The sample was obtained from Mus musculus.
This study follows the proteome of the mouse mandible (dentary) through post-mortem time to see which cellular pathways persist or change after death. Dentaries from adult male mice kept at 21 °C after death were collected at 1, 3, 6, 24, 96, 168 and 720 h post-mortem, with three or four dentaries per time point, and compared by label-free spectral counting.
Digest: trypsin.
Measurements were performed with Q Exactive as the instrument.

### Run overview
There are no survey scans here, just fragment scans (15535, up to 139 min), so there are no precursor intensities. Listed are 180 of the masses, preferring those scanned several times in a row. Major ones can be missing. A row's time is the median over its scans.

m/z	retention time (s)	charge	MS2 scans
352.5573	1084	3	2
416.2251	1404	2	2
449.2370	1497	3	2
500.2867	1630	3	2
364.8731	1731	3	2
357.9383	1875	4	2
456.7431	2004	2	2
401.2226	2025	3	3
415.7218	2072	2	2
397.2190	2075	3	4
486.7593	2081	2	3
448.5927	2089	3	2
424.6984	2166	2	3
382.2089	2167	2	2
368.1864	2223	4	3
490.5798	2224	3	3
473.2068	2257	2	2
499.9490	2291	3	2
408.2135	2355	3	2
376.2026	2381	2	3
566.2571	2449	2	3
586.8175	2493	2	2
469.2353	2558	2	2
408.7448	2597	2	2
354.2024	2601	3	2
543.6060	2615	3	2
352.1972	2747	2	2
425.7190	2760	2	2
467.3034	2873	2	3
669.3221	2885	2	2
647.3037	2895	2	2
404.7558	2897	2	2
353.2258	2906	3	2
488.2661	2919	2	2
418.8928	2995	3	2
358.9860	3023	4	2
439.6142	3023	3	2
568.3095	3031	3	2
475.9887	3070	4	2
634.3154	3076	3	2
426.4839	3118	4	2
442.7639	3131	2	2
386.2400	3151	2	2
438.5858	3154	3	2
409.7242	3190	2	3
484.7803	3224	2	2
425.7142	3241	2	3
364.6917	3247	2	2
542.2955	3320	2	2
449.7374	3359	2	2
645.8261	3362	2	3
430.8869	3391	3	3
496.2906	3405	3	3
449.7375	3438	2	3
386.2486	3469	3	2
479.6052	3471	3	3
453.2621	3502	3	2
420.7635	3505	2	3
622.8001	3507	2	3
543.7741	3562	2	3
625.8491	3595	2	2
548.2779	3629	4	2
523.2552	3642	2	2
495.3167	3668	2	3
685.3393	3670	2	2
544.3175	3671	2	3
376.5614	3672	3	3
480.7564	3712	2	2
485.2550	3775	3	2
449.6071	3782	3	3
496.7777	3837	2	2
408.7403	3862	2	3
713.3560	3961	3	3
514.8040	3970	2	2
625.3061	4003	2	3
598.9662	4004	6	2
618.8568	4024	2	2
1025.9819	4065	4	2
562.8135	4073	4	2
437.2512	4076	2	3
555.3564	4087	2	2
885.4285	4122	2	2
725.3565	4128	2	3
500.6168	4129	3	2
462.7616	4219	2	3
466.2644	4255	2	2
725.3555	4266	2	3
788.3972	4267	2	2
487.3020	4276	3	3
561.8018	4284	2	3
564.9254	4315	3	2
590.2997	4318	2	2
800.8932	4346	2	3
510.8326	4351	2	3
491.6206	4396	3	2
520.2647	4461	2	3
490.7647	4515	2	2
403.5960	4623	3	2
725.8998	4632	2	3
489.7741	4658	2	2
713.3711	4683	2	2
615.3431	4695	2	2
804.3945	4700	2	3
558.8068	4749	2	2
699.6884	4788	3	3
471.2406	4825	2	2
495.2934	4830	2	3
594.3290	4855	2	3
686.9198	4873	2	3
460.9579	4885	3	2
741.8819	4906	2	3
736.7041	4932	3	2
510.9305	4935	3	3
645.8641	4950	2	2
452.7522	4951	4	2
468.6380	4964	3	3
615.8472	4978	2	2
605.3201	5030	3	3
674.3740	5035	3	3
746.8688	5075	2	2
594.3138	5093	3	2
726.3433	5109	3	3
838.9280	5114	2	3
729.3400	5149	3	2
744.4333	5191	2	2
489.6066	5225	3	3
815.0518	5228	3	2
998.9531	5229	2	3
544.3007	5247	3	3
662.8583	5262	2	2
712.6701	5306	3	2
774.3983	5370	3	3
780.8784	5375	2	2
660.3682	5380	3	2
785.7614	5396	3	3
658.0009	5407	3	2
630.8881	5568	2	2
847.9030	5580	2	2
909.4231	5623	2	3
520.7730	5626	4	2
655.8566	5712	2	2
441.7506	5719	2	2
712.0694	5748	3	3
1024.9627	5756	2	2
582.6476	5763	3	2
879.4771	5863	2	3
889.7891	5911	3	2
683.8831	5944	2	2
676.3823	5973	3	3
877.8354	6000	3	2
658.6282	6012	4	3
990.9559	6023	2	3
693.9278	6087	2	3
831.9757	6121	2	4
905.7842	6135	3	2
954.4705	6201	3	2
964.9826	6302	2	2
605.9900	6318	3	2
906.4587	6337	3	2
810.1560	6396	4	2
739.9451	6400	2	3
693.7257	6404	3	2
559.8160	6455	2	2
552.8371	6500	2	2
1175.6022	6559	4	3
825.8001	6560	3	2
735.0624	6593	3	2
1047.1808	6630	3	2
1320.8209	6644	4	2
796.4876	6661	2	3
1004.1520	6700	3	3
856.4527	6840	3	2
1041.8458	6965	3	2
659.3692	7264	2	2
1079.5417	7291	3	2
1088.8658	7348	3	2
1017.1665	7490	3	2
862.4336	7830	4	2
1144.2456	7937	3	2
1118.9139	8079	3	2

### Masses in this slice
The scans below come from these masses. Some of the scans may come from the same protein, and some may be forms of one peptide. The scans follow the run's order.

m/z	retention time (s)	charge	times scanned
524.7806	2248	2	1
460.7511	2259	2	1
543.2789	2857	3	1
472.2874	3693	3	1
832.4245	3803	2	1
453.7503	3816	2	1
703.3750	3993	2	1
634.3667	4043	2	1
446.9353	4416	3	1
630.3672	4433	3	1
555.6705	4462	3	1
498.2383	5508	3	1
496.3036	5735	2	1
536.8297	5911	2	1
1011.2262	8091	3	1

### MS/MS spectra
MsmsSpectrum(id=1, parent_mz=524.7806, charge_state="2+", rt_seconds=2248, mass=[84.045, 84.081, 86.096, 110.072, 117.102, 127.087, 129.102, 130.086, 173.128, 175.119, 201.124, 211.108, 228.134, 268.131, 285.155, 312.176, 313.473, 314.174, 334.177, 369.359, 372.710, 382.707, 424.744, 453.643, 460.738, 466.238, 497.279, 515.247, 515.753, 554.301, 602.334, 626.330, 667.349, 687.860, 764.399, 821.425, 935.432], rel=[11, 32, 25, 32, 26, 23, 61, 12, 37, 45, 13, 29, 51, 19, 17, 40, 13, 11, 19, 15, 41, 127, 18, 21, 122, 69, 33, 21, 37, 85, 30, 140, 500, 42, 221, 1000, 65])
Rank 1: unknown

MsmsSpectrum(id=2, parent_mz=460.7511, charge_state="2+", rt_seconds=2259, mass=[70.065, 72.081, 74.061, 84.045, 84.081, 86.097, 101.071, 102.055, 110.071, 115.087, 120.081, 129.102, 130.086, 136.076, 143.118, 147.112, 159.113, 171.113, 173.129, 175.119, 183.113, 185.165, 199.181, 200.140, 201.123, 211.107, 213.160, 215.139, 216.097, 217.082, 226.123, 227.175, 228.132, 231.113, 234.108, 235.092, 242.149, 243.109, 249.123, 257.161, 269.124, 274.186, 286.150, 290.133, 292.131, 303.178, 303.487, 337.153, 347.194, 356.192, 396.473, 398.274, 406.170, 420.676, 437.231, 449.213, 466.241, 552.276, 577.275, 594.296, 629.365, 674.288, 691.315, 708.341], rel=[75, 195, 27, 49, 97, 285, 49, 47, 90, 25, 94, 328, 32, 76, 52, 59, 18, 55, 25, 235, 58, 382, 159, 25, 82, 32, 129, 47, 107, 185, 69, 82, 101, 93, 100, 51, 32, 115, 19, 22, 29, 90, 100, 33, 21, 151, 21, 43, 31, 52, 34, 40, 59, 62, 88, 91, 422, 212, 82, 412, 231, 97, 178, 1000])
Rank 1: VLNQYQR [high]
Source protein: Spectrin alpha chain, erythrocytic 1 (Spta1, P08032)
Fragment ions: 175.119 -> y1 +R, 303.178 -> y2 +Q, 466.241 -> y3 +Y, 594.296 -> y4 +Q, 708.341 -> y5 +N, 213.160 -> b2 +VL, 286.150 -> y2-NH3, 449.213 -> y3-NH3, 577.275 -> y4-NH3, 691.315 -> y5-NH3, 185.165 -> a2, 200.140 -> LN-CO internal, 228.132 -> LN internal, 243.109 -> NQ internal, 292.131 -> QY internal, 356.192 -> LNQ internal, 406.170 -> NQY internal, 72.081 -> imm V, 84.045 -> imm Q-NH3, 86.097 -> imm L/I, 101.071 -> imm Q, 136.076 -> imm Y

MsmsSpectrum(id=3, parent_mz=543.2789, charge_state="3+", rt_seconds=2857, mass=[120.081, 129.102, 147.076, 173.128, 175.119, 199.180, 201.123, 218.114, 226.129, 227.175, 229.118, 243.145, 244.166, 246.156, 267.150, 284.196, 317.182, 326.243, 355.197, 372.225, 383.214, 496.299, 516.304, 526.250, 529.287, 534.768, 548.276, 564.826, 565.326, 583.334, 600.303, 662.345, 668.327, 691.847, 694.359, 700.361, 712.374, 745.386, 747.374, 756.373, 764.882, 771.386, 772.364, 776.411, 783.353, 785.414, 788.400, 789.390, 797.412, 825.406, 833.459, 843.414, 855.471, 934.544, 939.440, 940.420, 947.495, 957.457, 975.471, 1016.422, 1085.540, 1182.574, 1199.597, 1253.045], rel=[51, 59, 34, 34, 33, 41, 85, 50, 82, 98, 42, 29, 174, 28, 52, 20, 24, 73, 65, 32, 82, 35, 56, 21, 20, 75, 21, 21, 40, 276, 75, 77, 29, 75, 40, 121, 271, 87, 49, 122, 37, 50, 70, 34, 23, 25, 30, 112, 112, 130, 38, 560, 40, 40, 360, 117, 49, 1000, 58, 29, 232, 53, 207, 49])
Rank 1: VESLNKNMESLHAR [high]
Source protein: Spectrin alpha chain, erythrocytic 1 (Spta1, P08032)
Fragment ions: 175.119 -> y1 +R, 246.156 -> y2 +A, 383.214 -> y3 +H, 496.299 -> y4 +L, 583.334 -> y5 +S, 712.374 -> y6 +E, 843.414 -> y7 +M, 957.457 -> y8 +N, 1085.540 -> y9 +K, 1199.597 -> y10 +N, 600.303 -> y10²⁺, 700.361 -> y12²⁺ +SL, 764.882 -> y13²⁺ +E, 229.118 -> b2 +VE, 785.414 -> b7, 691.847 -> b12²⁺, 565.326 -> y5-H2O, 694.359 -> y6-H2O, 825.406 -> y7-H2O, 939.440 -> y8-H2O, 534.768 -> y9-NH3²⁺, 1182.574 -> y10-NH3, 756.373 -> y13-NH3²⁺, 526.250 -> b5-NH3, 201.123 -> a2, 243.145 -> NK internal

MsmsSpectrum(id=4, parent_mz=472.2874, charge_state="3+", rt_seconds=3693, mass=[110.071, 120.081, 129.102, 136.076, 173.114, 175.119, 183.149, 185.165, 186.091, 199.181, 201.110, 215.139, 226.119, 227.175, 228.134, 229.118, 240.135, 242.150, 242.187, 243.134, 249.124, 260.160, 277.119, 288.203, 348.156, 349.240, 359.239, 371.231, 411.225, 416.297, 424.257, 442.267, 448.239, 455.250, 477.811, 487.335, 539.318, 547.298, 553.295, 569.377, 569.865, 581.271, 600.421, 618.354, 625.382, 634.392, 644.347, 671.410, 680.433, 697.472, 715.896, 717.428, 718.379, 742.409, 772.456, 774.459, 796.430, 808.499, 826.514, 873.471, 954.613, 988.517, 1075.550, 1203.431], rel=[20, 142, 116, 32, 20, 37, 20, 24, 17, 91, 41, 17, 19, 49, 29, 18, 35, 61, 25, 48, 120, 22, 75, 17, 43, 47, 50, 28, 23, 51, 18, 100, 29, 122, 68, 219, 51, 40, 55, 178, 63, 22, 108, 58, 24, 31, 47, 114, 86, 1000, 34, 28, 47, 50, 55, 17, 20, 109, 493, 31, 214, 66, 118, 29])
Rank 1: FEALKEPLAIRK [high]
Source protein: Spectrin alpha chain, erythrocytic 1 (Spta1, P08032)
Fragment ions: 416.297 -> y3 +IRK, 487.335 -> y4 +A, 600.421 -> y5 +L, 697.472 -> y6 +P, 349.240 -> y6²⁺, 826.514 -> y7 +E, 954.613 -> y8 +K, 477.811 -> y8²⁺, 569.865 -> y10²⁺ +AL, 634.392 -> y11²⁺ +E, 277.119 -> b2 +FE, 348.156 -> b3 +A, 718.379 -> b6 +LKE, 129.102 -> y1-H2O, 808.499 -> y7-H2O, 625.382 -> y11-H2O²⁺, 249.124 -> a2, 242.187 -> LK internal, 371.231 -> LKE internal, 411.225 -> EPLA internal, 442.267 -> EALK internal, 120.081 -> imm F

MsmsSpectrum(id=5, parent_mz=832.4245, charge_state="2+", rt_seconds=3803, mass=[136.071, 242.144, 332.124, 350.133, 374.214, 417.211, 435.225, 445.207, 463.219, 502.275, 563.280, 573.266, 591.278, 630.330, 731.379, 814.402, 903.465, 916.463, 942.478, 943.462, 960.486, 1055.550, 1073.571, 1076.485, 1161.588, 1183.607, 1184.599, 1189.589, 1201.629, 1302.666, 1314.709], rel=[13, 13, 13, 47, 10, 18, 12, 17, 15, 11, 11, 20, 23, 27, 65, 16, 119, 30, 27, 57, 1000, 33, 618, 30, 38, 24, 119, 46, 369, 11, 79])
Rank 1: EGYLQIGATTQQAQR [high]
Source protein: Carboxylesterase 1C (Ces1c, P23953)
Fragment ions: 374.214 -> y3 +AQR, 502.275 -> y4 +Q, 630.330 -> y5 +Q, 731.379 -> y6 +T, 903.465 -> y8 +AT, 960.486 -> y9 +G, 1073.571 -> y10 +I, 1201.629 -> y11 +Q, 1314.709 -> y12 +L, 350.133 -> b3 +EGY, 463.219 -> b4 +L, 591.278 -> b5 +Q, 942.478 -> y9-H2O, 943.462 -> y9-NH3, 1055.550 -> y10-H2O, 1183.607 -> y11-H2O, 1184.599 -> y11-NH3, 332.124 -> b3-H2O, 445.207 -> b4-H2O, 573.266 -> b5-H2O, 814.402 -> b8-H2O, 435.225 -> a4, 563.280 -> a5

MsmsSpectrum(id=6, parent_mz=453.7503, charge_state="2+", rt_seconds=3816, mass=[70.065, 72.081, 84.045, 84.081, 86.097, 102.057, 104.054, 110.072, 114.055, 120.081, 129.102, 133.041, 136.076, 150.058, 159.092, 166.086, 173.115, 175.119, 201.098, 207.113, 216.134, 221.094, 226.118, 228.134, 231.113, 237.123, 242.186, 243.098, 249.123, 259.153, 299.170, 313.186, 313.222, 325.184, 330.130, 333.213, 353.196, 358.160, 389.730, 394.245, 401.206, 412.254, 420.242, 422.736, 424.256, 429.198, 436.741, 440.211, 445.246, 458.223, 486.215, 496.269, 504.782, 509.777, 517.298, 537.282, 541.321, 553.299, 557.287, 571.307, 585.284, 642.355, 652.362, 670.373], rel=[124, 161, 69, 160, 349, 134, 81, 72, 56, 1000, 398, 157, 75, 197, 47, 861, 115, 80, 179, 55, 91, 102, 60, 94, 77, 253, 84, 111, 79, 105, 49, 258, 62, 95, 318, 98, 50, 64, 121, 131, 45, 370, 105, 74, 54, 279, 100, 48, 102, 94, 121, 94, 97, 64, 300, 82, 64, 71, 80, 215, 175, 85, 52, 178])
Rank 1: LKAEEVAF [fairly high]
Source protein: Carboxylesterase 1C (Ces1c, P23953)
Fragment ions: 166.086 -> y1 +F, 237.123 -> y2 +A, 242.186 -> b2 +LK, 313.222 -> b3 +A, 571.307 -> b5 +EE, 670.373 -> b6 +V, 424.256 -> b4-H2O, 553.299 -> b5-H2O, 652.362 -> b6-H2O, 330.130 -> AEE internal, 358.160 -> EEV internal, 429.198 -> AEEV internal, 458.223 -> KAEE internal, 72.081 -> imm V, 84.045 -> imm E-H2O, 84.081 -> imm K-NH3, 86.097 -> imm L/I, 120.081 -> imm F

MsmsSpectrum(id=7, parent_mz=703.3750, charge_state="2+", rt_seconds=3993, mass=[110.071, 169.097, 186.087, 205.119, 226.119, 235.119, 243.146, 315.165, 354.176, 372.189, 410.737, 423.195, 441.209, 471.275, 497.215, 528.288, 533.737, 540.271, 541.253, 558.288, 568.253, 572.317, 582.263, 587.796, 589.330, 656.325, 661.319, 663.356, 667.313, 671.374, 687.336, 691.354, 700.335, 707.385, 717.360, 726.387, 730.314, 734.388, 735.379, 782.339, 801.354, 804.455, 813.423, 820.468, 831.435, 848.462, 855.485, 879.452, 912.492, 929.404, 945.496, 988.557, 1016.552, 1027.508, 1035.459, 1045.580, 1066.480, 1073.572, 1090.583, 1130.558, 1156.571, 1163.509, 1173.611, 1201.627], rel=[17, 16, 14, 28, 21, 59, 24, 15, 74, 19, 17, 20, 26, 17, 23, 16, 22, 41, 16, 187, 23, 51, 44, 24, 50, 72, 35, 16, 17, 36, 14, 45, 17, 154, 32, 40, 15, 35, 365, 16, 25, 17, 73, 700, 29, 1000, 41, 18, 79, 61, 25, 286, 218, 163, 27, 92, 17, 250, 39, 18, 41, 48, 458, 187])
Rank 1: SRNITYLPAGQSV [high]
Source protein: Prohibitin 1 (Phb1, P67778)
Fragment ions: 205.119 -> y2 +SV, 558.288 -> y6, 671.374 -> y7 +L, 572.317 -> b5, 735.379 -> b6 +Y, 848.462 -> b7 +L, 1016.552 -> b9 +PA, 1073.572 -> b10 +G, 1201.627 -> b11 +Q, 315.165 -> y3-H2O, 372.189 -> y4-H2O, 540.271 -> y6-H2O, 717.360 -> b6-H2O, 831.435 -> b7-NH3, 528.288 -> b10-H2O²⁺, 707.385 -> a6, 820.468 -> a7, 988.557 -> a9, 1045.580 -> a10, 169.097 -> PA internal, 186.087 -> GQ internal, 226.119 -> PAG internal, 354.176 -> PAGQ internal, 441.209 -> PAGQS internal

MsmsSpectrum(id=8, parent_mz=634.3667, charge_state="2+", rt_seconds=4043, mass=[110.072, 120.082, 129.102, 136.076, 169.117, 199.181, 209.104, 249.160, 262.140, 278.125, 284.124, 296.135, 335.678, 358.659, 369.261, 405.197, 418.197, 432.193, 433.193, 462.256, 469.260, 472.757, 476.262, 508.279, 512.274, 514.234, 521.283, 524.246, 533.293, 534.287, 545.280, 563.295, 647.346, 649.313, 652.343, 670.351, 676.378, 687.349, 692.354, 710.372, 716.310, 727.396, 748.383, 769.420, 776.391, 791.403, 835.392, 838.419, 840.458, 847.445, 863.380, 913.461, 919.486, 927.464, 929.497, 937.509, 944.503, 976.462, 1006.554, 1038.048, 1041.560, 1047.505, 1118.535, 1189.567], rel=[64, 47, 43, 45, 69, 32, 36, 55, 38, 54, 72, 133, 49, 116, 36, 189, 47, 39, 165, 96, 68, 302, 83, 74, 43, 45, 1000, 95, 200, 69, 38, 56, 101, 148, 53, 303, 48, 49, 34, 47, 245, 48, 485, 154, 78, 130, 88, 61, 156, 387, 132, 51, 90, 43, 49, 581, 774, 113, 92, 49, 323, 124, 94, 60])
Rank 1: LLPPVVDTTQGK [high]
Source protein: Carboxylesterase 1C (Ces1c, P23953)
Fragment ions: 534.287 -> y5, 649.313 -> y6 +D, 748.383 -> y7 +V, 847.445 -> y8 +V, 944.503 -> y9 +P, 472.757 -> y9²⁺, 1041.560 -> y10 +P, 521.283 -> y10²⁺, 129.102 -> y1-H2O, 512.274 -> y10-H2O²⁺, 199.181 -> a2, 508.279 -> PPVVD internal

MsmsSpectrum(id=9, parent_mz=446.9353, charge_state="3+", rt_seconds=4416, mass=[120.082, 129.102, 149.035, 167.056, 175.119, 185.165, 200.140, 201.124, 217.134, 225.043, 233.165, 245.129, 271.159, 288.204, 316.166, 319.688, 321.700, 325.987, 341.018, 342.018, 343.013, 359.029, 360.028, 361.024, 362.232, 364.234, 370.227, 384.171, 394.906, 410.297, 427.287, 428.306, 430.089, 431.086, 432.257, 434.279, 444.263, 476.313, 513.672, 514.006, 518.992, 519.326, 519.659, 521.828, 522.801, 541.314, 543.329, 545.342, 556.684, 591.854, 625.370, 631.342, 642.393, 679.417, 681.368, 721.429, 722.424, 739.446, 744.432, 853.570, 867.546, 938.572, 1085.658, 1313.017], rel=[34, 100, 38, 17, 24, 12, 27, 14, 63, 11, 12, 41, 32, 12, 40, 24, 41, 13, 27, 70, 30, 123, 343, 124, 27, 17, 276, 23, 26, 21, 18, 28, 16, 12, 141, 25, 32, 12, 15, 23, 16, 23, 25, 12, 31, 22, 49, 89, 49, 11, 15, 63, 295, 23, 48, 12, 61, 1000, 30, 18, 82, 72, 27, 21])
Rank 1: GVPFAKPPLGSLR [high]
Source protein: Carboxylesterase 1C (Ces1c, P23953) (or a close relative)
Fragment ions: 175.119 -> y1 +R, 288.204 -> y2 +L, 432.257 -> y4 +GS, 545.342 -> y5 +L, 642.393 -> y6 +P, 321.700 -> y6²⁺, 739.446 -> y7 +P, 370.227 -> y7²⁺, 867.546 -> y8 +K, 434.279 -> y8²⁺, 938.572 -> y9 +A, 1085.658 -> y10 +F, 543.329 -> y10²⁺, 591.854 -> y11²⁺ +P, 394.906 -> y11³⁺, 625.370 -> y6-NH3, 721.429 -> y7-H2O, 722.424 -> y7-NH3, 129.102 -> a2, 200.140 -> AK internal, 201.124 -> SL internal, 217.134 -> PF-CO internal, 245.129 -> PF internal, 316.166 -> PFA internal, 444.263 -> PFAK internal, 541.314 -> PFAKP internal, 120.082 -> imm F

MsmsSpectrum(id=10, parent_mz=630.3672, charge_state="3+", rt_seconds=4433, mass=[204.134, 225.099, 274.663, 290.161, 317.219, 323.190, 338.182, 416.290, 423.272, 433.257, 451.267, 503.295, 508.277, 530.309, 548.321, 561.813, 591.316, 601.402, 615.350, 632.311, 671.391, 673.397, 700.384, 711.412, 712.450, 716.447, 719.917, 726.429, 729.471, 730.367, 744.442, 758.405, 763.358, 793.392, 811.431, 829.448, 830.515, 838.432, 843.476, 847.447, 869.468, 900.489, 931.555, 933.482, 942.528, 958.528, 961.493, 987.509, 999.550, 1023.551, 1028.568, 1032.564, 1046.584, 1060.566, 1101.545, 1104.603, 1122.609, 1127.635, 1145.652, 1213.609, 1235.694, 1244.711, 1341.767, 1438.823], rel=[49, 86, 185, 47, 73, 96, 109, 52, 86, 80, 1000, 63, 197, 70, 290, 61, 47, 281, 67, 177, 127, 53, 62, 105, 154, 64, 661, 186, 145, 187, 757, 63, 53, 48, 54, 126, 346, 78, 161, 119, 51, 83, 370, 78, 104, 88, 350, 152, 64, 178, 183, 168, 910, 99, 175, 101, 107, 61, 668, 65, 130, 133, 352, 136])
Rank 1: HSLLPPVVDTTQGKVLGK [high]
Source protein: Carboxylesterase 1C (Ces1c, P23953)
Fragment ions: 204.134 -> y2 +GK, 317.219 -> y3 +L, 416.290 -> y4 +V, 601.402 -> y6 +GK, 729.471 -> y7 +Q, 830.515 -> y8 +T, 931.555 -> y9 +T, 1046.584 -> y10 +D, 1145.652 -> y11 +V, 1244.711 -> y12 +V, 1341.767 -> y13 +P, 671.391 -> y13²⁺, 1438.823 -> y14 +P, 719.917 -> y14²⁺, 225.099 -> b2 +HS, 338.182 -> b3 +L, 451.267 -> b4 +L, 548.321 -> b5 +P, 274.663 -> b5²⁺, 323.190 -> b6²⁺ +P, 744.442 -> b7 +V, 958.528 -> b9 +VD, 843.476 -> b16²⁺, 1028.568 -> y10-H2O, 1127.635 -> y11-H2O, 711.412 -> y14-NH3²⁺, 433.257 -> b4-H2O, 530.309 -> b5-H2O, 726.429 -> b7-H2O, 423.272 -> a4, 716.447 -> a7, 508.277 -> PPVVD internal

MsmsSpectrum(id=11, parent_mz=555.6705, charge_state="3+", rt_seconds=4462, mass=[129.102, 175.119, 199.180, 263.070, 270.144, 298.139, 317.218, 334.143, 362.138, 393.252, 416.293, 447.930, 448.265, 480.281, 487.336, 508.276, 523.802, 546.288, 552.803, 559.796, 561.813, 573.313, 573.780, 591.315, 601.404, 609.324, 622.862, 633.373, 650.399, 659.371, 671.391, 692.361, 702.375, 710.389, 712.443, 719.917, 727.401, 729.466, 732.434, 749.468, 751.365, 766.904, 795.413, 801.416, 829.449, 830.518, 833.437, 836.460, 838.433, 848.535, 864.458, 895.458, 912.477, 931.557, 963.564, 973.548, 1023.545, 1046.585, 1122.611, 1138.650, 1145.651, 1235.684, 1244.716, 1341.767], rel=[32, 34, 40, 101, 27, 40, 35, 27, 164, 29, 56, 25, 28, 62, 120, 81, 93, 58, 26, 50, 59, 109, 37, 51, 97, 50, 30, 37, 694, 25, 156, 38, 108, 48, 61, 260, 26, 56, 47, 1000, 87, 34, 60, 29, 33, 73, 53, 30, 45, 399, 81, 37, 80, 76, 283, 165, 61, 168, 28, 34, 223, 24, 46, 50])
Compared with scan 10, the neutral mass is about 224.09 Da lighter. Shared peaks include that scan's y8, y9, y10, y11, y12, y13, y13²⁺ and y14²⁺.
Rank 1: LLPPVVDTTQGKVLGK [high]
Source protein: Carboxylesterase 1C (Ces1c, P23953)
Fragment ions: 317.218 -> y3 +LGK, 416.293 -> y4 +V, 601.404 -> y6 +GK, 729.466 -> y7 +Q, 830.518 -> y8 +T, 931.557 -> y9 +T, 1046.585 -> y10 +D, 523.802 -> y10²⁺, 1145.651 -> y11 +V, 1244.716 -> y12 +V, 622.862 -> y12²⁺, 1341.767 -> y13 +P, 671.391 -> y13²⁺, 447.930 -> y13³⁺, 719.917 -> y14²⁺ +P, 480.281 -> y14³⁺, 129.102 -> y1-H2O, 712.443 -> y7-NH3, 199.180 -> a2, 393.252 -> PPVV internal, 508.276 -> PPVVD internal, 609.324 -> PPVVDT internal, 448.265 -> y13³⁺ iso1

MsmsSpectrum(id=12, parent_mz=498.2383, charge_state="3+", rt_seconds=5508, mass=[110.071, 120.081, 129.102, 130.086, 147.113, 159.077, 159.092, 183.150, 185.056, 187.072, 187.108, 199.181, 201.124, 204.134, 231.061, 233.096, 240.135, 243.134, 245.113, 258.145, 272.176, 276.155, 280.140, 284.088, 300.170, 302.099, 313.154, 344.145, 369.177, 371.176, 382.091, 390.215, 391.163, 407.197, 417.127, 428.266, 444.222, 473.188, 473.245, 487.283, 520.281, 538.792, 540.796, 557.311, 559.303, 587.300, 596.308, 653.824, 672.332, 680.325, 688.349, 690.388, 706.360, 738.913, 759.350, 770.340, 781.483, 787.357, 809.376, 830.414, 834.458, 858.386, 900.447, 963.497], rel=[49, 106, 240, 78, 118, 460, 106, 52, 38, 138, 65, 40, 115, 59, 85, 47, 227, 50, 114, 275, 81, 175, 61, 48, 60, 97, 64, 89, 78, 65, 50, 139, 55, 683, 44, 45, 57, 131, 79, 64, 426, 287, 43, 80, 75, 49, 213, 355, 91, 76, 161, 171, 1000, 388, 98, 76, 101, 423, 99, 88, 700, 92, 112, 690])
Rank 1: DADDLEKWIMEK [high]
Source protein: Spectrin alpha chain, erythrocytic 1 (Spta1, P08032)
Fragment ions: 147.113 -> y1 +K, 276.155 -> y2 +E, 407.197 -> y3 +M, 520.281 -> y4 +I, 706.360 -> y5 +W, 834.458 -> y6 +K, 963.497 -> y7 +E, 538.792 -> y8²⁺ +L, 596.308 -> y9²⁺ +D, 653.824 -> y10²⁺ +D, 187.072 -> b2 +DA, 302.099 -> b3 +D, 417.127 -> b4 +D, 129.102 -> y1-H2O, 130.086 -> y1-NH3, 258.145 -> y2-H2O, 688.349 -> y5-H2O, 473.245 -> y7-H2O²⁺, 587.300 -> y9-H2O²⁺, 284.088 -> b3-H2O, 159.077 -> a2, 231.061 -> DD internal, 243.134 -> LE internal, 272.176 -> WI-CO internal, 300.170 -> WI internal, 344.145 -> DDL internal, 428.266 -> KWI internal, 444.222 -> EKW internal, 473.188 -> DDLE internal, 557.311 -> LEKW internal, 559.303 -> KWIM internal, 159.092 -> imm W

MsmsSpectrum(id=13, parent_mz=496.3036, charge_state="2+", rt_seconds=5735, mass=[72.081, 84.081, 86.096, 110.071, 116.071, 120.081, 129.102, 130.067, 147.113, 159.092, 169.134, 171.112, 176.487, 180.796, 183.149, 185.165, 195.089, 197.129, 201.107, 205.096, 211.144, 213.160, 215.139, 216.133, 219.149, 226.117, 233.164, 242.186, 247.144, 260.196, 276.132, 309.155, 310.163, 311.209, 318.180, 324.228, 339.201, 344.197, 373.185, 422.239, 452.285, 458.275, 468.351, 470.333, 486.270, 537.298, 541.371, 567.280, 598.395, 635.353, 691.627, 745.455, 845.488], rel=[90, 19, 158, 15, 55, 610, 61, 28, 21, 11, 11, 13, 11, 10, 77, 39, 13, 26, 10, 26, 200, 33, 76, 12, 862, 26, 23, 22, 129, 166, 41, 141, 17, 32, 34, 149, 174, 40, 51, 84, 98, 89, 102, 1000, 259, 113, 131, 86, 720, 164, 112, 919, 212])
Rank 1: FVFGAPLLK [high]
Source protein: Carboxylesterase 1C (Ces1c, P23953)
Fragment ions: 147.113 -> y1 +K, 260.196 -> y2 +L, 470.333 -> y4 +PL, 541.371 -> y5 +A, 598.395 -> y6 +G, 745.455 -> y7 +F, 247.144 -> b2 +FV, 845.488 -> b8, 129.102 -> y1-H2O, 242.186 -> y2-H2O, 219.149 -> a2, 183.149 -> PL-CO internal, 205.096 -> FG internal, 211.144 -> PL internal, 226.117 -> GAP internal, 276.132 -> FGA internal, 324.228 -> PLL internal, 339.201 -> GAPL internal, 373.185 -> FGAP internal, 72.081 -> imm V, 84.081 -> imm K-NH3, 86.096 -> imm L/I, 120.081 -> imm F

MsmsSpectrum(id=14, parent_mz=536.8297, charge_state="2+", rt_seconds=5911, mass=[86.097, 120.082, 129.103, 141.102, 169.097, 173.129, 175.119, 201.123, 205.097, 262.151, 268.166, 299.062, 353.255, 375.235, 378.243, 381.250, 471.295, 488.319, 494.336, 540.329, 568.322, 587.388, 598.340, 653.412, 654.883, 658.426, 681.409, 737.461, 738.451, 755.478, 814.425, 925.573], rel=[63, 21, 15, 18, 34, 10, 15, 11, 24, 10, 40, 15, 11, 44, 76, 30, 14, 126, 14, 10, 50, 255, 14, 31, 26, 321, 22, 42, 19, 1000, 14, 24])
Rank 1: FGIPAVLLSR [high]
Source protein: Carboxylesterase 1C (Ces1c, P23953)
Fragment ions: 175.119 -> y1 +R, 262.151 -> y2 +S, 375.235 -> y3 +L, 488.319 -> y4 +L, 587.388 -> y5 +V, 658.426 -> y6 +A, 755.478 -> y7 +P, 378.243 -> y7²⁺, 205.097 -> b2 +FG, 471.295 -> y4-NH3, 737.461 -> y7-H2O, 738.451 -> y7-NH3, 141.102 -> PA-CO internal, 169.097 -> PA internal, 173.129 -> LS-CO internal, 201.123 -> LS internal, 268.166 -> GIP internal, 381.250 -> IPAV internal, 494.336 -> PAVLL internal, 86.097 -> imm L/I, 120.082 -> imm F

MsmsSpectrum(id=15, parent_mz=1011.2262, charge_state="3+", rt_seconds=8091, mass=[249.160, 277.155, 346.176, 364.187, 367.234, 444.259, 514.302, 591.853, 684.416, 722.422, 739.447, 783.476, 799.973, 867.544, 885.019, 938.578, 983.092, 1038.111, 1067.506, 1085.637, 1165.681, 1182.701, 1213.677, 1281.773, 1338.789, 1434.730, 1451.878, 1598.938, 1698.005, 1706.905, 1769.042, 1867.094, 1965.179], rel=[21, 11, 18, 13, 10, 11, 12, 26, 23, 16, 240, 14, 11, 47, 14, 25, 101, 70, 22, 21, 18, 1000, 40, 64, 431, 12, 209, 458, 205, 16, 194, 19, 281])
Against scan 9, this peptide measures about 1692.87 Da heavier. The peaks in common include scan 9's y7, y8, y9, y10 and y11²⁺.
Rank 1: YISLEGFEQPVAVFLGVPFAKPPLGSLR [high]
Source protein: Carboxylesterase 1C (Ces1c, P23953)
Fragment ions: 739.447 -> y7, 867.544 -> y8 +K, 938.578 -> y9 +A, 1085.637 -> y10 +F, 1182.701 -> y11 +P, 591.853 -> y11²⁺, 1281.773 -> y12 +V, 1338.789 -> y13 +G, 1451.878 -> y14 +L, 1598.938 -> y15 +F, 799.973 -> y15²⁺, 1698.005 -> y16 +V, 1769.042 -> y17 +A, 885.019 -> y17²⁺, 1965.179 -> y19 +PV, 983.092 -> y19²⁺, 1213.677 -> y23²⁺, 277.155 -> b2 +YI, 364.187 -> b3 +S, 1067.506 -> b9, 722.422 -> y7-NH3, 1165.681 -> y11-NH3, 1038.111 -> y20-H2O²⁺, 346.176 -> b3-H2O, 249.160 -> a2, 367.234 -> PVAV internal, 444.259 -> PFAK internal, 514.302 -> PVAVF internal

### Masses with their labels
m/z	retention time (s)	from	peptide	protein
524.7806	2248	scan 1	unassigned	-
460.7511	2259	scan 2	VLNQYQR	Spta1
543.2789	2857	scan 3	VESLNKNMESLHAR	Spta1
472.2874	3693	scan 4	FEALKEPLAIRK	Spta1
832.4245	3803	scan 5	EGYLQIGATTQQAQR	Ces1c
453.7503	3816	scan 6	LKAEEVAF	Ces1c
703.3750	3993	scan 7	SRNITYLPAGQSV	Phb1
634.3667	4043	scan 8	LLPPVVDTTQGK	Ces1c
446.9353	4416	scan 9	GVPFAKPPLGSLR	Ces1c (or a close relative)
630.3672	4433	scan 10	HSLLPPVVDTTQGKVLGK	Ces1c
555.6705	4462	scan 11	LLPPVVDTTQGKVLGK	Ces1c
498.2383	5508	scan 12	DADDLEKWIMEK	Spta1
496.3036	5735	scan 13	FVFGAPLLK	Ces1c
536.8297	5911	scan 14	FGIPAVLLSR	Ces1c
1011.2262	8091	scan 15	YISLEGFEQPVAVFLGVPFAKPPLGSLR	Ces1c

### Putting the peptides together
- Scans 2, 3, 4 and 12: 4 peptides of Spectrin alpha chain, erythrocytic 1 (Spta1, P08032). These scans cover residues 30-36, 60-71, 773-784 and 872-885 of its 2415 residues.
- Scans 5, 6, 8, 9, 10, 11, 13, 14 and 15: 9 peptides of Carboxylesterase 1C (Ces1c, P23953). These scans cover residues 19-64, 413-422, 461-469 and 511-533 of its 554 residues. 1 of the peptides could also come from a close relative.